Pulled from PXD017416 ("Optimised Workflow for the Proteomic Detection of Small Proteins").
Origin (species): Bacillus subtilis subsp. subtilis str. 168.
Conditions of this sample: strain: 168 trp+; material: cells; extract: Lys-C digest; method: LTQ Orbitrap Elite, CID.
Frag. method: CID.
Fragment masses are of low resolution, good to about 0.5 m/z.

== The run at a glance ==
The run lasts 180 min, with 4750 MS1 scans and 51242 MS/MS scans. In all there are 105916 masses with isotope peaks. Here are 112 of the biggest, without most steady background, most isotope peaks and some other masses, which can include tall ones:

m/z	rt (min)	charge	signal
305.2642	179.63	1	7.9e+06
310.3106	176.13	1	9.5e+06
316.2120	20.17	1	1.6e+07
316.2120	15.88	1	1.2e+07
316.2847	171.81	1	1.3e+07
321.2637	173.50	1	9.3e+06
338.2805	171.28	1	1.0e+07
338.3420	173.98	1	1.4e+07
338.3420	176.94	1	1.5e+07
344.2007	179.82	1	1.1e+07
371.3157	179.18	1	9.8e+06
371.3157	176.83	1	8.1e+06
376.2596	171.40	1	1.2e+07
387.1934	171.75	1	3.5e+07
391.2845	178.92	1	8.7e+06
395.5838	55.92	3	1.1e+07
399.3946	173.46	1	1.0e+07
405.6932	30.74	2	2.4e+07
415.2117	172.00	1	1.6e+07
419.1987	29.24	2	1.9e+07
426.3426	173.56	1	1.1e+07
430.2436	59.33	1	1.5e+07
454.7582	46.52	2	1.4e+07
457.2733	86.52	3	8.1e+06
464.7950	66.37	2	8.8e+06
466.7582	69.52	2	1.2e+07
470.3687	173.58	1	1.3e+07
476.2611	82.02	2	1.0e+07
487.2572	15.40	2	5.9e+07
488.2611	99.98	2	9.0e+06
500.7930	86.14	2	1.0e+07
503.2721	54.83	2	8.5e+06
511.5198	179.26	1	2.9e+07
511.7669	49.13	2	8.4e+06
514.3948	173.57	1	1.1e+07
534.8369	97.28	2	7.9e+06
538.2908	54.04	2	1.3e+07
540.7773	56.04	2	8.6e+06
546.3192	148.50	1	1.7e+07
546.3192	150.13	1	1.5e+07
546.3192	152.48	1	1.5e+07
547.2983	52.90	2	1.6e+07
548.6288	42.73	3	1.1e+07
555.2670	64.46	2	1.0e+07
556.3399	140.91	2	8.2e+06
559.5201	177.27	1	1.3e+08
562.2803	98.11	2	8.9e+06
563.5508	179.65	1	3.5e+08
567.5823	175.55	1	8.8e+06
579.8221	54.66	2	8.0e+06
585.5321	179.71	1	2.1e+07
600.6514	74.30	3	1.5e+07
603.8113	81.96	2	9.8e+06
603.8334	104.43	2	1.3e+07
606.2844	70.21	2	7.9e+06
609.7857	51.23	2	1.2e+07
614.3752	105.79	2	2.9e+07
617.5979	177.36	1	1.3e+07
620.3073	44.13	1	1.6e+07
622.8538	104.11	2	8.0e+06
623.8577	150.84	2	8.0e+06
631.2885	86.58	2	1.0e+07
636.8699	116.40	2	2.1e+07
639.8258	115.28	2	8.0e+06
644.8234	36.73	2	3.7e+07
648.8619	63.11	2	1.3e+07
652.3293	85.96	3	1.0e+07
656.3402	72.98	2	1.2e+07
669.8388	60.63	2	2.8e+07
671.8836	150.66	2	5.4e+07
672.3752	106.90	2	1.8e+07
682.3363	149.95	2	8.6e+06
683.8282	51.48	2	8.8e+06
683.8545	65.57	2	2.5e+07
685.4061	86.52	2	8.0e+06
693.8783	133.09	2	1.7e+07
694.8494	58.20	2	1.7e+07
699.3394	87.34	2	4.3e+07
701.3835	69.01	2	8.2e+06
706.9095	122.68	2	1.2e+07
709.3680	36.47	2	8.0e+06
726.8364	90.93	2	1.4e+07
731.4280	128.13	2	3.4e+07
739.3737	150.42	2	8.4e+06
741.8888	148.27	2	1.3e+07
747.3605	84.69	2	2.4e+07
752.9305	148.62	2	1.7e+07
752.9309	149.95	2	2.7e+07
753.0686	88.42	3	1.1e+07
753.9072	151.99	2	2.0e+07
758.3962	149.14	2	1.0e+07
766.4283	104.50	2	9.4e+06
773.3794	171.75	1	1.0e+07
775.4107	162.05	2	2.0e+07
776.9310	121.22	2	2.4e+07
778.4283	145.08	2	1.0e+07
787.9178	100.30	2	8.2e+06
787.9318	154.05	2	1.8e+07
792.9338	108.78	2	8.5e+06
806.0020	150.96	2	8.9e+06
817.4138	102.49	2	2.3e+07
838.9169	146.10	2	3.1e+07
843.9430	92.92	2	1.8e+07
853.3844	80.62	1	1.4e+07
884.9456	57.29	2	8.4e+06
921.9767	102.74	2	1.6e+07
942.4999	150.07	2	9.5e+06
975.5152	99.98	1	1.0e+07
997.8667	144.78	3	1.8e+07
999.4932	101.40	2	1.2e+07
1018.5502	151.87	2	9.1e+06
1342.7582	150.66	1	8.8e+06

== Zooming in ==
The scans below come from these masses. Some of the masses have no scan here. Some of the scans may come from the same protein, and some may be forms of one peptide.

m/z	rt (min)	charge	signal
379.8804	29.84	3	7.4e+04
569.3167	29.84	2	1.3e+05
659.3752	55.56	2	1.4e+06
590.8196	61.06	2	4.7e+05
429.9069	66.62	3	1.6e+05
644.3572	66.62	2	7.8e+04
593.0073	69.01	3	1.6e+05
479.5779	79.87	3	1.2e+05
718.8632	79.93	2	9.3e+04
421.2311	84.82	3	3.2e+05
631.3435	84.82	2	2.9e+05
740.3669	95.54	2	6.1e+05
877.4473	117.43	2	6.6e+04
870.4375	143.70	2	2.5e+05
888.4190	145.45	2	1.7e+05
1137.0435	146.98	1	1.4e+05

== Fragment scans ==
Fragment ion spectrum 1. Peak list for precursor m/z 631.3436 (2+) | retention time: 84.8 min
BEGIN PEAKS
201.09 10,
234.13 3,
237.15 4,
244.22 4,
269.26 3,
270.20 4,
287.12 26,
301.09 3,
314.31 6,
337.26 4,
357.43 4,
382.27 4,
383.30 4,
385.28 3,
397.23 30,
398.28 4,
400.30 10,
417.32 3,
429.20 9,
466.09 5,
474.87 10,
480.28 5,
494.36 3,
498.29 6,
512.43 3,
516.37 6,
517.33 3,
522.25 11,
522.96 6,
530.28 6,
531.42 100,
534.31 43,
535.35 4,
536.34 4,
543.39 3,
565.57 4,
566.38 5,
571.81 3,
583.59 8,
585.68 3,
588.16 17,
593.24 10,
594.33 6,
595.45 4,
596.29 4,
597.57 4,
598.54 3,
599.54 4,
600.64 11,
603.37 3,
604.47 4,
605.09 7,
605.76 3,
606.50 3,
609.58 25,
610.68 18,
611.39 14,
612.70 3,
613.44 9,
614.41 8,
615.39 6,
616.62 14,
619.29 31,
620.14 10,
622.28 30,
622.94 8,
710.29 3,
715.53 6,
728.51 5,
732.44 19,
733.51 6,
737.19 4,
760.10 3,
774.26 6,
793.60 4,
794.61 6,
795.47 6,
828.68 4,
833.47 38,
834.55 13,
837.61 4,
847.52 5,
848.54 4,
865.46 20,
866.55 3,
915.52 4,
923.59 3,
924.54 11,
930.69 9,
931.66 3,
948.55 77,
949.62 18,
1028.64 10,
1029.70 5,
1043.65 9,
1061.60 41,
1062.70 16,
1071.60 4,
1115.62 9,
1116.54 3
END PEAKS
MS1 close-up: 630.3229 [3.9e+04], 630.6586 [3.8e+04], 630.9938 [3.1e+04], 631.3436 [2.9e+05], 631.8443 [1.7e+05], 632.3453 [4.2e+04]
ID: SLIDTVVHYSK, probability 0.99
From: Orotidine 5'-phosphate decarboxylase (pyrF, P25971)
Peak labels: y9²⁺ = 531.42, y8 = 948.55, y4 = 534.31, y9 = 1061.60, y7 = 833.47, prec-H2O²⁺ = 622.28, y3 = 397.23, b8 = 865.46, y6 = 732.44, y8+i = 949.62, y10²⁺ = 588.16, y9+i = 1062.70, b6-H2O = 611.39, y7+i = 834.55, b2 = 201.09, b9 = 1028.64, y8²⁺ = 474.87, b10 = 1115.62, b4 = 429.20, y9-H2O = 1043.65, y4-H2O = 516.37, y6+i = 733.51, b3 = 314.31, b5 = 530.28, b8-H2O = 847.52, b7 = 728.51, b9+i = 1029.70, y4+i = 535.35, b8-H2O+i = 848.54, y3+i = 398.28, b8+i = 866.55, y2 = 234.13, b10+i = 1116.54

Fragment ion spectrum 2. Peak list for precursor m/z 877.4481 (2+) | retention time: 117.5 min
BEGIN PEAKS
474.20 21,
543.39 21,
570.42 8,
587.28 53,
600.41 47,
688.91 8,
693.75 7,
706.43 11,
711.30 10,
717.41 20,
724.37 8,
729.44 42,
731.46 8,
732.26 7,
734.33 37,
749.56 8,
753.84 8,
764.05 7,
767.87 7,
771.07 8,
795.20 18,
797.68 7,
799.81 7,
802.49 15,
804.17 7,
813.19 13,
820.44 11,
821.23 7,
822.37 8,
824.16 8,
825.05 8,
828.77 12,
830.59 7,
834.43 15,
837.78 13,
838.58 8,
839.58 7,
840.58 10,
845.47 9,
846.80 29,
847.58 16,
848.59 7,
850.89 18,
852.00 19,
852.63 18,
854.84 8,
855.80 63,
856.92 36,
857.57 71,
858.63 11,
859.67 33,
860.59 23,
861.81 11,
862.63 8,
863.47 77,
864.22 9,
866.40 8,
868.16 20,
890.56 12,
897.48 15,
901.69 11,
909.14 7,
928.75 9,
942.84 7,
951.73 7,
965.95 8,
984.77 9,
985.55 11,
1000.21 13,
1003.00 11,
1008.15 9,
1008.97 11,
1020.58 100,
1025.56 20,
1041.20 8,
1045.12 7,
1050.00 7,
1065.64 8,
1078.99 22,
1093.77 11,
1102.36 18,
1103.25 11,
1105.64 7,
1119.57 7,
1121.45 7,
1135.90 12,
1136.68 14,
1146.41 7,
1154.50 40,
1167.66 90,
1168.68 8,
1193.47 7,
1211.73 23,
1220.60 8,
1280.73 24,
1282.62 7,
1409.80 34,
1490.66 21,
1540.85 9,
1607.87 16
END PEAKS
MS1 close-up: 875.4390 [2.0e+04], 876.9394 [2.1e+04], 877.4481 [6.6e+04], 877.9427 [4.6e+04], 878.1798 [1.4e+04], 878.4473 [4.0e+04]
ID: (+57.02)-VGMELFYQEGPSIVK, probability 0.85
From: Orotidine 5'-phosphate decarboxylase (pyrF, P25971)
Peak labels: y9 = 1020.58, y10 = 1167.66, y8 = 857.57, b5 = 587.28, y6 = 600.41, y7 = 729.44, b9 = 1154.50, b6 = 734.33, y12 = 1409.80, y11 = 1280.73, b13-H2O = 1490.66, b4 = 474.20, y5 = 543.39, b8 = 1025.56, b14 = 1607.87, b7 = 897.48, y8+i = 858.63, a6 = 706.43, y13 = 1540.85, y13²⁺ = 771.07, y10+i = 1168.68, b10-H2O = 1193.47

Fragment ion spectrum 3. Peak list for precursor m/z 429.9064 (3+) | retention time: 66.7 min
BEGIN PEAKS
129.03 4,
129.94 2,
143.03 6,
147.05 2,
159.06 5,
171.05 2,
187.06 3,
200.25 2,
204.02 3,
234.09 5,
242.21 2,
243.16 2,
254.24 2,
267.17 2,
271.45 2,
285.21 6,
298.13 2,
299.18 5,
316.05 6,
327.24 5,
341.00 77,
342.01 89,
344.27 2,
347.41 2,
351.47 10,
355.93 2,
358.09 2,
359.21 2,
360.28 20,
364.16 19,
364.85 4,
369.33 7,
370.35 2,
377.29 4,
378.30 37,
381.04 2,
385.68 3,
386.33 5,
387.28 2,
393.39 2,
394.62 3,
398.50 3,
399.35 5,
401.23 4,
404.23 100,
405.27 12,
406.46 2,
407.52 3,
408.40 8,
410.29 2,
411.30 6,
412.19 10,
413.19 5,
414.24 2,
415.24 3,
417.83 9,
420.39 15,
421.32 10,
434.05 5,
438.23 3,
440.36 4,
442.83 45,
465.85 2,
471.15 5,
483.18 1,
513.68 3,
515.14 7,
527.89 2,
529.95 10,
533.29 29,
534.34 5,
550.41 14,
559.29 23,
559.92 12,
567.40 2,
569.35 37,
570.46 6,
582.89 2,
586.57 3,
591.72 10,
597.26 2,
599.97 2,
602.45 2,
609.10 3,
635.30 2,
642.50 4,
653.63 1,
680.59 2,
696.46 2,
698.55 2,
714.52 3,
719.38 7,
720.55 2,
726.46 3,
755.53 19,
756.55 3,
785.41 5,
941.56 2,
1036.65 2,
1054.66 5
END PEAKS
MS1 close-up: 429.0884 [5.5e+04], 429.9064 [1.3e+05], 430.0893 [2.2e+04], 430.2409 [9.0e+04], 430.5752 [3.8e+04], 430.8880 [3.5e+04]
ID: AVRLEWEGIKS, probability 0.99
From: Orotidine 5'-phosphate decarboxylase (pyrF, P25971)
Peak labels: y4 = 404.23, b7²⁺ = 442.83, b6²⁺ = 378.30, b5 = 569.35, y5 = 533.29, y9²⁺ = 559.29, y6²⁺ = 360.28, b6 = 755.53, y9-H2O²⁺ = 550.41, y4+i = 405.27, b10²⁺ = 591.72, y6 = 719.38, b5+i = 570.46, b5²⁺ = 285.21, a3 = 299.18, b9 = 1054.66, imm W = 159.06, y2 = 234.09, y5+i = 534.34, b3 = 327.24, b4 = 440.36, b6+i = 756.55, y5²⁺ = 267.17, y6+i = 720.55

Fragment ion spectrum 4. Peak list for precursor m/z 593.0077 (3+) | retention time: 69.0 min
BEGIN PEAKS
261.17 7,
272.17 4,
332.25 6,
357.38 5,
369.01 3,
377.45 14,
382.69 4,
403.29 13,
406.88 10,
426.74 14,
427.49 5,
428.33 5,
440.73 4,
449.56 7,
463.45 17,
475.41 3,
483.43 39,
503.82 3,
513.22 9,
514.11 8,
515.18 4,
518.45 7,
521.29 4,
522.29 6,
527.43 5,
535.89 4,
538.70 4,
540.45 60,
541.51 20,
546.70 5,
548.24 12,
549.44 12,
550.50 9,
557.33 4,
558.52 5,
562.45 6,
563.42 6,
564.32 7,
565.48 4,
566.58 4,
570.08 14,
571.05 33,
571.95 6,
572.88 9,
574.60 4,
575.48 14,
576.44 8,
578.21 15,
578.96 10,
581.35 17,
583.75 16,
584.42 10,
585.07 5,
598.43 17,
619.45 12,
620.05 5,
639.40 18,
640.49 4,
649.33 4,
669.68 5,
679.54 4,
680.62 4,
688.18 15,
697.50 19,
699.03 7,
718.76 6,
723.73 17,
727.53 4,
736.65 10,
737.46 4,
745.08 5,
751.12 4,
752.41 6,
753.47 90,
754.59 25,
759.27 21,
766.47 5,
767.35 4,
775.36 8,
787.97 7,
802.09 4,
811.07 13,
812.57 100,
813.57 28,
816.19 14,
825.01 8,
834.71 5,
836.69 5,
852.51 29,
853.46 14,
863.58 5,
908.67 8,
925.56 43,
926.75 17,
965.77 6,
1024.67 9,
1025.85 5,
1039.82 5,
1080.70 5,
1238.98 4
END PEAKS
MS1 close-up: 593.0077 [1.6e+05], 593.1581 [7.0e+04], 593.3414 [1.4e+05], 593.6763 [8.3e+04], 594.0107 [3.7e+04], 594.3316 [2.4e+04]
ID: RLASLGVDLVNVHAAGGK, probability 0.99
From: Orotidine 5'-phosphate decarboxylase (pyrF, P25971)
Peak labels: b8 = 812.57, y8 = 753.47, y6 = 540.45, b9 = 925.56, y10²⁺ = 483.43, y9 = 852.51, b8+i = 813.57, b15²⁺ = 759.27, y6+i = 541.51, b7 = 697.50, y7 = 639.40, b6-NH3 or y12-H2O²⁺ = 581.35, b14²⁺ = 723.73, b9²⁺ = 463.45, b9+i = 926.75, b6 = 598.43, b13²⁺ = 688.18, y9²⁺ = 426.74, y8²⁺ = 377.45, b11²⁺ = 570.08, b17²⁺ = 816.19, y9+i = 853.46, y5 = 403.29, y17²⁺ = 811.07, b8²⁺ = 406.88, b10²⁺ = 513.22, b10 = 1024.67, y3 = 261.17, y4 = 332.25, y6-H2O = 522.29, y11 = 1080.70, b4 = 428.33, b10+i = 1025.85, y7+i = 640.49

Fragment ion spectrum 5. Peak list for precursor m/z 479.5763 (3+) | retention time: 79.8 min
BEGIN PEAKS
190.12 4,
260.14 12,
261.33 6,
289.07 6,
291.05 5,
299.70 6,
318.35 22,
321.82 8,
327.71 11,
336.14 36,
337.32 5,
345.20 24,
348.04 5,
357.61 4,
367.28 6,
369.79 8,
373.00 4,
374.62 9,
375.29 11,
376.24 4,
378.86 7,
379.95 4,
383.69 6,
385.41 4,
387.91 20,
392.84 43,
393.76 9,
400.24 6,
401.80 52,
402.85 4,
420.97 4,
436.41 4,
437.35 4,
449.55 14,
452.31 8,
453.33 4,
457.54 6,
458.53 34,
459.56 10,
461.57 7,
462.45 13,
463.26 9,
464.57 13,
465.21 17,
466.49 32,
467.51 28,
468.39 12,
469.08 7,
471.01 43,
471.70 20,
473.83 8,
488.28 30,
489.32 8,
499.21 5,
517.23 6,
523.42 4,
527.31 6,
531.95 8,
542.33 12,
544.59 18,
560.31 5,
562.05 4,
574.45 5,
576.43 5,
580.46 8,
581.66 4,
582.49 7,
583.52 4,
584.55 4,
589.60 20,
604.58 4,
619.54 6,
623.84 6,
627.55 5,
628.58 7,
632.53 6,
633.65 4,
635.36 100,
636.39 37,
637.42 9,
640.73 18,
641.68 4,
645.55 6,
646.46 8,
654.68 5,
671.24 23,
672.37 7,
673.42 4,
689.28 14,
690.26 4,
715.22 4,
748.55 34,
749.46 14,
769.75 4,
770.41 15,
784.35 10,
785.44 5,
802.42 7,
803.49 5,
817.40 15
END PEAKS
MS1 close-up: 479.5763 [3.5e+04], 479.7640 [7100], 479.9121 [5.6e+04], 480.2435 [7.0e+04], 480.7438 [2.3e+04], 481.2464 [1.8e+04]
ID: ERNC(+57.02)ELFLDLK, probability 0.99
From: Orotidine 5'-phosphate decarboxylase (pyrF, P25971)
Peak labels: y5 = 635.36, b6²⁺ = 401.80, b6-H2O²⁺ = 392.84, y5+i = 636.39, b5-H2O²⁺ = 336.14, y6 = 748.55, b7-H2O²⁺ = 466.49, y4 = 488.28, b5²⁺ = 345.20, b5-H2O = 671.24, y5²⁺ = 318.35, b9²⁺ = 589.60, y6+i = 749.46, b5 = 689.28, y2 = 260.14, y3 = 375.29, b6-H2O = 784.35, y6²⁺ = 374.62, y4+i = 489.32, b8²⁺ = 531.95, b6 = 802.42, b5-H2O+i = 672.37, b3 = 400.24, b4 = 560.31, b6-H2O+i = 785.44, b5+i = 690.26, y3+i = 376.24

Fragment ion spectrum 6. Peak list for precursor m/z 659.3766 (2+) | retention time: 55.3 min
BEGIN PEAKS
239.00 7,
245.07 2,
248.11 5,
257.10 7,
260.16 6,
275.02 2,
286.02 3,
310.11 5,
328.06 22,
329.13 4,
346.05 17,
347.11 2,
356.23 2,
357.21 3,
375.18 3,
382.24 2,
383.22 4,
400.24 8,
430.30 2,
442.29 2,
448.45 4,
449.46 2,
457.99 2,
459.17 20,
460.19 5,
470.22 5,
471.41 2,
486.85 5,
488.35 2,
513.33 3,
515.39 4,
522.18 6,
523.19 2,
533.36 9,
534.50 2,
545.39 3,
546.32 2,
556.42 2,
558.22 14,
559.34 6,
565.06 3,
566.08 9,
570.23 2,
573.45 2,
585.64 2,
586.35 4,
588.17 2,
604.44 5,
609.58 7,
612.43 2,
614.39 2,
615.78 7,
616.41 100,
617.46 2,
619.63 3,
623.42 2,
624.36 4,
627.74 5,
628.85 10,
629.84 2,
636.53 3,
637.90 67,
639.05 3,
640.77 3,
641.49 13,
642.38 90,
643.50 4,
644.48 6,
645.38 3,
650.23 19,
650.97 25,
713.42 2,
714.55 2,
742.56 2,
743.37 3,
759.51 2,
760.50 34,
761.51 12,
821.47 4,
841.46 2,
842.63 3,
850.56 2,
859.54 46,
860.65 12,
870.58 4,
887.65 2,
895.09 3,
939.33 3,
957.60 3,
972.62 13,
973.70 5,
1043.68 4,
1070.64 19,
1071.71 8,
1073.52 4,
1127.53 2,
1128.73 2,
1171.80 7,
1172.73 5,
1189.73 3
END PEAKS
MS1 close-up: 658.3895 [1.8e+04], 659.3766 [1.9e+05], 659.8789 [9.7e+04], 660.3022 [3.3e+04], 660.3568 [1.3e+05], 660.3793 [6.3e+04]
ID: (+43.01)-GSSAIVVGRSITK, probability 0.90
From: Orotidine 5'-phosphate decarboxylase (pyrF, P25971)
Peak labels: y8 = 859.54, y7 = 760.50, b4-H2O = 328.06, b5 = 459.17, prec-H2O²⁺ = 650.23, b11 = 1070.64, b4 = 346.05, b6 = 558.22, y9 = 972.62, y8+i = 860.65, y7+i = 761.51, y11²⁺ = 566.08, b11+i = 1071.71, b3-H2O = 257.10, b6+i = 559.34, y9+i = 973.70, y2 = 248.11, b5+i = 460.19, y5 = 604.44, b9 = 870.58, y10 = 1043.68, b10 = 957.60

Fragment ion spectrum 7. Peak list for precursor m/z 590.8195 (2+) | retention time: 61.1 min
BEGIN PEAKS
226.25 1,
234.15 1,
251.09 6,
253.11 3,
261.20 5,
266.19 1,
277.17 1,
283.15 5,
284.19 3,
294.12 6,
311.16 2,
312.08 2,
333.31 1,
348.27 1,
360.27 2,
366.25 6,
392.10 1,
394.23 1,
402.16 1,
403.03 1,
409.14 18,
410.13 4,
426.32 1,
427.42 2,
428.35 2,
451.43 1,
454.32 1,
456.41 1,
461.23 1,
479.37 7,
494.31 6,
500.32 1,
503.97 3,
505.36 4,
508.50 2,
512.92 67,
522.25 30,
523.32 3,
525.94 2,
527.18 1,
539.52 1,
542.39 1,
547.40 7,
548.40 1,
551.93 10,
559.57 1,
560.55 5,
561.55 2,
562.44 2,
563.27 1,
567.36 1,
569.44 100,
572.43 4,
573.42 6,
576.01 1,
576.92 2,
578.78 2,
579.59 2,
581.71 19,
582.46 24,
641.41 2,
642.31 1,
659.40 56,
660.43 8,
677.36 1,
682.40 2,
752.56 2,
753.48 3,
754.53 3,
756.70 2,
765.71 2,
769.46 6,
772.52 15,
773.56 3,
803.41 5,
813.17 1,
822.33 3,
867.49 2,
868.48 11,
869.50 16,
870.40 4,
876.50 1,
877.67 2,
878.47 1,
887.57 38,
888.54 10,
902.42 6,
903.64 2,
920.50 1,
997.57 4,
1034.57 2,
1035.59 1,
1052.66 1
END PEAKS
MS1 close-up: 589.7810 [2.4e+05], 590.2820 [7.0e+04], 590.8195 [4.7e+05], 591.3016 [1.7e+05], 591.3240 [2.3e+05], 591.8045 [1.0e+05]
ID: (+43.01)-LHDIPTTVNK, probability 0.85
From: Orotidine 5'-phosphate decarboxylase (pyrF, P25971)
Peak labels: y9²⁺ = 512.92, y6 = 659.40, y8 = 887.57, b4 = 522.25, prec-H2O²⁺ = 581.71, b3 = 409.14, y8-H2O = 869.50, y7 = 772.52, y8+i = 888.54, y6+i = 660.43, a4 = 494.31, b8-H2O = 902.42, b2 = 294.12, y2 = 261.20, b7-H2O = 803.41, b3+i = 410.13, y7+i = 773.56, b4+i = 523.32, b9 = 1034.57, b9+i = 1035.59

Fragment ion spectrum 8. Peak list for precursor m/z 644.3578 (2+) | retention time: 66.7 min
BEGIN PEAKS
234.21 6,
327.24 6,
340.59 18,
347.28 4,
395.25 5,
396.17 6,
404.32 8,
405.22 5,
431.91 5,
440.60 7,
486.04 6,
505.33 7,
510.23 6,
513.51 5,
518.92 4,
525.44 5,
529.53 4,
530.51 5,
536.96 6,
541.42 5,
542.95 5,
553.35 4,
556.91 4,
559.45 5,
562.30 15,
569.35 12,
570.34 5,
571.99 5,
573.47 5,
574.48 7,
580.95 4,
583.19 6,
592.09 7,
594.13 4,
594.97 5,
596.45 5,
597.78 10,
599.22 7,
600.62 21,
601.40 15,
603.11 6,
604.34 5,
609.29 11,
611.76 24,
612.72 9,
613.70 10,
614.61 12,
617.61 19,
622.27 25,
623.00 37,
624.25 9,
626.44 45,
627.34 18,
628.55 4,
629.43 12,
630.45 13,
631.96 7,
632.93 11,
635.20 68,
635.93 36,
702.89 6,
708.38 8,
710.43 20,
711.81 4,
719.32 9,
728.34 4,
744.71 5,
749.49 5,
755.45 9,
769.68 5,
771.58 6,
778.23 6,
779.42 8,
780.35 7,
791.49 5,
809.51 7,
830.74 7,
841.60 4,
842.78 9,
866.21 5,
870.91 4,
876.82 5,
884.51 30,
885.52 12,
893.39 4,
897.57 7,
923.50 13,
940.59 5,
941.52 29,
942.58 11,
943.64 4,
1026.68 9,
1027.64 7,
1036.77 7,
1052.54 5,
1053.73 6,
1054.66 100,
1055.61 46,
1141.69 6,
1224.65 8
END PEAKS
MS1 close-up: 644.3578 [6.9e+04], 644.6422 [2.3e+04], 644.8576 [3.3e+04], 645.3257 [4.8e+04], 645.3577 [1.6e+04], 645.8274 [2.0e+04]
Same neutral mass as scan 3, in a different charge state and at about the same time. Recurring here: that scan's b3, b5, b6, b9, y2, y4 and y6.
ID: AVRLEWEGIKS, probability 0.99
From: Orotidine 5'-phosphate decarboxylase (pyrF, P25971)
Peak labels: b9 = 1054.66, prec-H2O²⁺ = 635.20, b9+i = 1055.61, b7 = 884.51, b8 = 941.52, b8-H2O = 923.50, b7+i = 885.52, b5 = 569.35, b8+i = 942.58, b6 = 755.45, y6 = 719.32, y4 = 404.32, b3 = 327.24, y2 = 234.21, b5+i = 570.34, y3 = 347.28

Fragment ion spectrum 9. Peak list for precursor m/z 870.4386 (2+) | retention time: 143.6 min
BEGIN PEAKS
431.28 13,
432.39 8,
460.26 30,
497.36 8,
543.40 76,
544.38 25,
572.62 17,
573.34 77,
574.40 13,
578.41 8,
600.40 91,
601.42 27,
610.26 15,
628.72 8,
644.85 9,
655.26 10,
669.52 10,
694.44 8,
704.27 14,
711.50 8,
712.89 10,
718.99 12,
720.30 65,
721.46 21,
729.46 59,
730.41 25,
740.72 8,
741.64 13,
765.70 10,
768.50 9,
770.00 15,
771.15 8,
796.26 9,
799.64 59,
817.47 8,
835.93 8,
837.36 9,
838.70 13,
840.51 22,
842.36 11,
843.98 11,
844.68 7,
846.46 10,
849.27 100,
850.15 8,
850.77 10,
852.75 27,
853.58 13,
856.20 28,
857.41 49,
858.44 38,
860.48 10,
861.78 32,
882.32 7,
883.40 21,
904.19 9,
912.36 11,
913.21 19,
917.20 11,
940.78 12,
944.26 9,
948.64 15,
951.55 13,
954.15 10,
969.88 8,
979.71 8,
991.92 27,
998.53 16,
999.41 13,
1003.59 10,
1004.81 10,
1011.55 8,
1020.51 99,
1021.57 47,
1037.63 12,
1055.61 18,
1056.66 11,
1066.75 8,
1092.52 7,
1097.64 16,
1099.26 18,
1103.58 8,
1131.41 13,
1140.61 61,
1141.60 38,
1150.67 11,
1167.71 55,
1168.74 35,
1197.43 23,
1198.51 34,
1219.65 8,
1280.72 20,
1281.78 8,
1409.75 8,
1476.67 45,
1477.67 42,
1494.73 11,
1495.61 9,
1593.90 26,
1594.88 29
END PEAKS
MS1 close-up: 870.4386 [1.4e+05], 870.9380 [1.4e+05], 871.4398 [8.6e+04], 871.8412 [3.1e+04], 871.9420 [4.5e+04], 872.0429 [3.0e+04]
Relative to scan 2, this peptide measures about 14.02 Da lighter. The peaks in common include that scan's y5, y6, y7, y8, y9, y10, y11 and y12. Shifted by that mass: that scan's b4 to 460.26, b5 to 573.34, b6 to 720.30, b7 to 883.40, b8 to 1011.55.
ID: (+43.01)-VGMELFYQEGPSIVK, probability 0.90
From: Orotidine 5'-phosphate decarboxylase (pyrF, P25971)
Peak labels: y9 = 1020.51, y6 = 600.40, b5 = 573.34, y5 = 543.40, b6 = 720.30, b9 = 1140.61, y14²⁺ = 799.64, y7 = 729.46, y10 = 1167.71, y8 = 857.41, y9+i = 1021.57, b9+i = 1141.60, y10+i = 1168.74, prec-H2O²⁺ = 861.78, b4 = 460.26, b14+i = 1594.88, y6+i = 601.42, b14 = 1593.90, y5+i = 544.38, y7+i = 730.41, y8-NH3 = 840.51, b7 = 883.40, b6+i = 721.46, y11 = 1280.72, b5+i = 574.40, b13 = 1494.73, y9-NH3 = 1003.59, b13+i = 1495.61, y11+i = 1281.78, b8 = 1011.55, y12 = 1409.75

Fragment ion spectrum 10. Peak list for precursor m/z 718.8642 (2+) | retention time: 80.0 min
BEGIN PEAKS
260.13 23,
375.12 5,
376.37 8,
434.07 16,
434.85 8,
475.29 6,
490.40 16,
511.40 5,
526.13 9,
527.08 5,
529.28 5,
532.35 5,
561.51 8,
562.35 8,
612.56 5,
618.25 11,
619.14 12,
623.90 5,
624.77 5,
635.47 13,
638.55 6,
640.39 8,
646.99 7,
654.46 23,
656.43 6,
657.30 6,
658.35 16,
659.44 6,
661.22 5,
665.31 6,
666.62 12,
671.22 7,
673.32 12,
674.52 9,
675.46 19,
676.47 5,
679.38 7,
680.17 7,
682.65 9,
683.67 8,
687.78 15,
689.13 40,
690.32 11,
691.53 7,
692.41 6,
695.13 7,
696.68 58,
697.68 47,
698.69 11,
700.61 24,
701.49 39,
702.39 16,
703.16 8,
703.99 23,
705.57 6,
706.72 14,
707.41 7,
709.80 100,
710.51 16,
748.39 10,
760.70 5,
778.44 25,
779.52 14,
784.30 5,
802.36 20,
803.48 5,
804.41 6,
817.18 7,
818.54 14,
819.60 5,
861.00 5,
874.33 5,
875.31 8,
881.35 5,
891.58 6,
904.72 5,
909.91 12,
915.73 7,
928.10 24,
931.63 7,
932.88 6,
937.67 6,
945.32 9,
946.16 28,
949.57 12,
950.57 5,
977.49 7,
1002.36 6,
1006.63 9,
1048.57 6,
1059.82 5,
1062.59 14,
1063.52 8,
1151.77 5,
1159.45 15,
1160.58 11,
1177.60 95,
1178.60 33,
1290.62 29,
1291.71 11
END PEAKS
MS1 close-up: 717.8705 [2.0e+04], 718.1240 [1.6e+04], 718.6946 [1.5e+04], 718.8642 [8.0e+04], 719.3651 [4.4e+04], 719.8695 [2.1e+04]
Same neutral mass as scan 5, in a different charge state and at about the same time. Shared peaks include scan 5's b5, b6, y2, y5 and y6.
ID: ERNC(+57.02)ELFLDLK, probability 0.99
From: Orotidine 5'-phosphate decarboxylase (pyrF, P25971)
Peak labels: prec-H2O²⁺ = 709.80, b9 = 1177.60, b5 = 689.13, b9+i = 1178.60, b10 = 1290.62, y2 = 260.13, y10²⁺ = 654.46, b6 = 802.36, b9-H2O = 1159.45, b8 = 1062.59, y5 = 635.47, b7 = 949.57, b5+i = 690.32, b10+i = 1291.71, b9-H2O+i = 1160.58, y5-NH3 = 618.25, y6 = 748.39, b8+i = 1063.52, b5-H2O = 671.22, b7+i = 950.57, b6-H2O = 784.30, b6+i = 803.48

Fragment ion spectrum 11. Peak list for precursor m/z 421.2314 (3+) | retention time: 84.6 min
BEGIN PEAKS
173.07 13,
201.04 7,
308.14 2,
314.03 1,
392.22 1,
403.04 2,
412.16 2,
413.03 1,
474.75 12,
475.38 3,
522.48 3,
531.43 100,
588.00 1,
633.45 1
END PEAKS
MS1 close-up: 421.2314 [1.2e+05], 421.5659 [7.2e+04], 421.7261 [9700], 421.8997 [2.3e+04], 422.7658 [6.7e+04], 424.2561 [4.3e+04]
Same neutral mass as scan 1, at another charge and at about the same time. Recurring here: scan 1's b2, y8²⁺ and y9²⁺.
ID: SLIDTVVHYSK, probability 0.90
From: Orotidine 5'-phosphate decarboxylase (pyrF, P25971)
Peak labels: y9²⁺ = 531.43, a2 = 173.07, y8²⁺ = 474.75, b2 = 201.04, y9-H2O²⁺ = 522.48

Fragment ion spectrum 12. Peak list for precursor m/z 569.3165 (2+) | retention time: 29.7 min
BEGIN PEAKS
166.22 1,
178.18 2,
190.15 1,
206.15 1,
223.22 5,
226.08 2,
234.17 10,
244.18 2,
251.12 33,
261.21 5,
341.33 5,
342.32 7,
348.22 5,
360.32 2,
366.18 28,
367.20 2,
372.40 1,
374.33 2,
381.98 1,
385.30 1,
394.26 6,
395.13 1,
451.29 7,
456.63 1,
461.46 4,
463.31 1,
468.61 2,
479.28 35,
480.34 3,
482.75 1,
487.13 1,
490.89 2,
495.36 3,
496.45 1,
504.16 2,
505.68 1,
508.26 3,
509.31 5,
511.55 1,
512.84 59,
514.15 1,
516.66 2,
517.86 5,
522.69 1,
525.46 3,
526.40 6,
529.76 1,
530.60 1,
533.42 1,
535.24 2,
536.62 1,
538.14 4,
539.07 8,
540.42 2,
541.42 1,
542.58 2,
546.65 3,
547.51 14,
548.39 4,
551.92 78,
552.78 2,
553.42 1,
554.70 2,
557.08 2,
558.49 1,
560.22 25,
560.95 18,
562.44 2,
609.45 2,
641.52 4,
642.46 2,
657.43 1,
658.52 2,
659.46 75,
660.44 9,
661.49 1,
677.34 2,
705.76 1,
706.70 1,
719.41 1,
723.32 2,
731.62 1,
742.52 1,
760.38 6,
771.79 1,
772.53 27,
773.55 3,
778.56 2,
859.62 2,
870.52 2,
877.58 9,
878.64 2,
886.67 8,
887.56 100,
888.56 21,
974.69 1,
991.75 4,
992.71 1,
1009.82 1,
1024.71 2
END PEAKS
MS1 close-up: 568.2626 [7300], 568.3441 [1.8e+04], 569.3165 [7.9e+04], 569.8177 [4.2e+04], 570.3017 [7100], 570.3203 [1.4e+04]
Compared with scan 7, this peptide measures about 43.01 Da lighter. Shared peaks include scan 7's y2, y6, y7, y8 and y9²⁺. Shifted by that mass: scan 7's b2 to 251.12, b3 to 366.18, b4 to 479.28.
ID: LHDIPTTVNK, probability 0.99
From: Orotidine 5'-phosphate decarboxylase (pyrF, P25971)
Peak labels: y8 = 887.56, y6 = 659.46, y9²⁺ = 512.84, b4 = 479.28, b2 = 251.12, b3 = 366.18, y7 = 772.53, prec-H2O²⁺ = 560.22, y8+i = 888.56, b2-NH3 = 234.17, b8 = 877.58, y6+i = 660.44, y3-H2O = 342.32, a4 = 451.29, b7-H2O = 760.38, y2 = 261.21, b3-H2O = 348.22, a2 = 223.22, y6-H2O = 641.52, b4+i = 480.34, y7+i = 773.55, b3+i = 367.20, b6 = 677.34, b8-H2O = 859.62, y8-NH3 = 870.52, y2-NH3 = 244.18, b8+i = 878.64

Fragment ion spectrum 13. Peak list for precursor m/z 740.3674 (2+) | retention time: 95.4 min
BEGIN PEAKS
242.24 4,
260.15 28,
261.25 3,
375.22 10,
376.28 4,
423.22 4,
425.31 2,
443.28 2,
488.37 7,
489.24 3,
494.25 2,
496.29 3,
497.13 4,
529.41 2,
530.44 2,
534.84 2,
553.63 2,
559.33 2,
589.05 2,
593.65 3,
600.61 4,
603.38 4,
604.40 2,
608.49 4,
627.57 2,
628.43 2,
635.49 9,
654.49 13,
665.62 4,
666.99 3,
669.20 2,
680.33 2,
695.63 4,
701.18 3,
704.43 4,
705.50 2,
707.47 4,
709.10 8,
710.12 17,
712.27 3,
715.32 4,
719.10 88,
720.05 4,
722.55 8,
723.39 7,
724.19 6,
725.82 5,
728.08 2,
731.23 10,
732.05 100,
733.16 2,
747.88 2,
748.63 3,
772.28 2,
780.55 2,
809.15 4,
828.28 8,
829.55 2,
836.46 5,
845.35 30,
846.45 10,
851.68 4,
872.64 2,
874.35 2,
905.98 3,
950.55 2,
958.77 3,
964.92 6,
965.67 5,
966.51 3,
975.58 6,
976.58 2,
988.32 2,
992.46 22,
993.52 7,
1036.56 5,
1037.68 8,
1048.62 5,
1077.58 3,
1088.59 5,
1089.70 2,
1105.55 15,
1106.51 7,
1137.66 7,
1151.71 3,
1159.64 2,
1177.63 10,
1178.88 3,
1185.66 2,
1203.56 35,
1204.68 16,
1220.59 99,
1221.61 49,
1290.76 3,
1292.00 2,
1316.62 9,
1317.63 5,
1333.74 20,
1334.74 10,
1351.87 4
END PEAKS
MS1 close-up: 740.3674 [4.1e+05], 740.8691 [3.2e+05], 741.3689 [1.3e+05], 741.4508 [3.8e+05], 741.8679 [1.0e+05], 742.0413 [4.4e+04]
Against scan 10, the neutral mass is about 43.01 Da heavier. Shared peaks include that scan's y2, y5, y6 and y10²⁺. Moved by the same mass: scan 10's b6 to 845.35, b7 to 992.46, b8 to 1105.55, b9 to 1220.59, b10 to 1333.74.
ID: (+43.01)-ERNC(+57.02)ELFLDLK, probability 0.85
From: Orotidine 5'-phosphate decarboxylase (pyrF, P25971)
Peak labels: b9 = 1220.59, b9+i = 1221.61, b9-NH3 = 1203.56, b6 = 845.35, y2 = 260.15, b7 = 992.46, b10 = 1333.74, b9-NH3+i = 1204.68, b8 = 1105.55, y10²⁺ = 654.49, prec-H2O²⁺ = 731.23, y3 = 375.22, b6+i = 846.45, b10+i = 1334.74, b10-NH3 = 1316.62, y5 = 635.49, y8 = 1037.68, b6-NH3 = 828.28, b8+i = 1106.51, b7+i = 993.52, y4 = 488.37, b8-NH3 = 1088.59, b10-NH3+i = 1317.63, y2-H2O = 242.24, b5-NH3 = 715.32, b4 = 603.38, y9 = 1151.71, y6 = 748.63, y10-NH3 = 1290.76, b3 = 443.28, b3-H2O = 425.31, b8-NH3+i = 1089.70

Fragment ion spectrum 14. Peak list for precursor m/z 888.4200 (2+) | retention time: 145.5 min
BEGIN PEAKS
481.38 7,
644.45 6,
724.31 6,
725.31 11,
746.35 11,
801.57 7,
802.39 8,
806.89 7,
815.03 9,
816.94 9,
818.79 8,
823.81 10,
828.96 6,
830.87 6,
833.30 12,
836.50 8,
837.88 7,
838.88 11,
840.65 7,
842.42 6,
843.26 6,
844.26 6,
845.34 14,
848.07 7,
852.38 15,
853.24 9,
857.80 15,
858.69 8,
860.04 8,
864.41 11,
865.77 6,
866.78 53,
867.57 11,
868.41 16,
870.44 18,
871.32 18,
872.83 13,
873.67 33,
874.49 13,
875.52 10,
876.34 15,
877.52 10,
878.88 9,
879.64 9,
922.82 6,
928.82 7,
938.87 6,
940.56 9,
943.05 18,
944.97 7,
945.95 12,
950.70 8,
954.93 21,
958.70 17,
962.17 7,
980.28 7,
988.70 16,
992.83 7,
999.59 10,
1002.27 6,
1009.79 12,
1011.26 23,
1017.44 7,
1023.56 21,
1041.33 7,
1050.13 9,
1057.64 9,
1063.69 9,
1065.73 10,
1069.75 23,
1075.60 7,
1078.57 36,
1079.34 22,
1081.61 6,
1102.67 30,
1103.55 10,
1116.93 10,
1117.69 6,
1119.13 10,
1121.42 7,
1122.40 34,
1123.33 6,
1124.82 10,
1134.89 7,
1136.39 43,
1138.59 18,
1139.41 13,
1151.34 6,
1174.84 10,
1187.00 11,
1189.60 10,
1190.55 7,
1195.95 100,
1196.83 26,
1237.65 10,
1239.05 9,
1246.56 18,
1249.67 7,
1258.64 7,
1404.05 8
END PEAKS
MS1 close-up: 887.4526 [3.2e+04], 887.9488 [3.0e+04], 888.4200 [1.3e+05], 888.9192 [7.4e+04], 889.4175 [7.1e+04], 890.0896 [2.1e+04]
ID: unidentified

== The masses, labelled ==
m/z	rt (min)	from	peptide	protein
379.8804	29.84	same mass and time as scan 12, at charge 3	LHDIPTTVNK	pyrF
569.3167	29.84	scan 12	LHDIPTTVNK	pyrF
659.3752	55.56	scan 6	(+43.01)-GSSAIVVGRSITK	pyrF
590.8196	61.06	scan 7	(+43.01)-LHDIPTTVNK	pyrF
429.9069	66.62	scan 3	AVRLEWEGIKS	pyrF
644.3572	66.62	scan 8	AVRLEWEGIKS	pyrF
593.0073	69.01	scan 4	RLASLGVDLVNVHAAGGK	pyrF
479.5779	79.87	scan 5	ERNC(+57.02)ELFLDLK	pyrF
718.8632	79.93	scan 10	ERNC(+57.02)ELFLDLK	pyrF
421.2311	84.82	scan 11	SLIDTVVHYSK	pyrF
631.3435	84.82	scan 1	SLIDTVVHYSK	pyrF
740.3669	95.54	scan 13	(+43.01)-ERNC(+57.02)ELFLDLK	pyrF
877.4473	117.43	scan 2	(+57.02)-VGMELFYQEGPSIVK	pyrF
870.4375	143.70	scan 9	(+43.01)-VGMELFYQEGPSIVK	pyrF
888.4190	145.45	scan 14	no label	-
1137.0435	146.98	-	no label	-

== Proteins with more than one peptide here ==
- Scans 1, 2, 3, 4, 5, 6, 7, 8, 9, 10, 11, 12 and 13: 7 peptides of Orotidine 5'-phosphate decarboxylase (pyrF, P25971). These scans cover residues 34-48, 52-72, 76-93, 139-149, 207-219 and 229-239 of its 239 residues.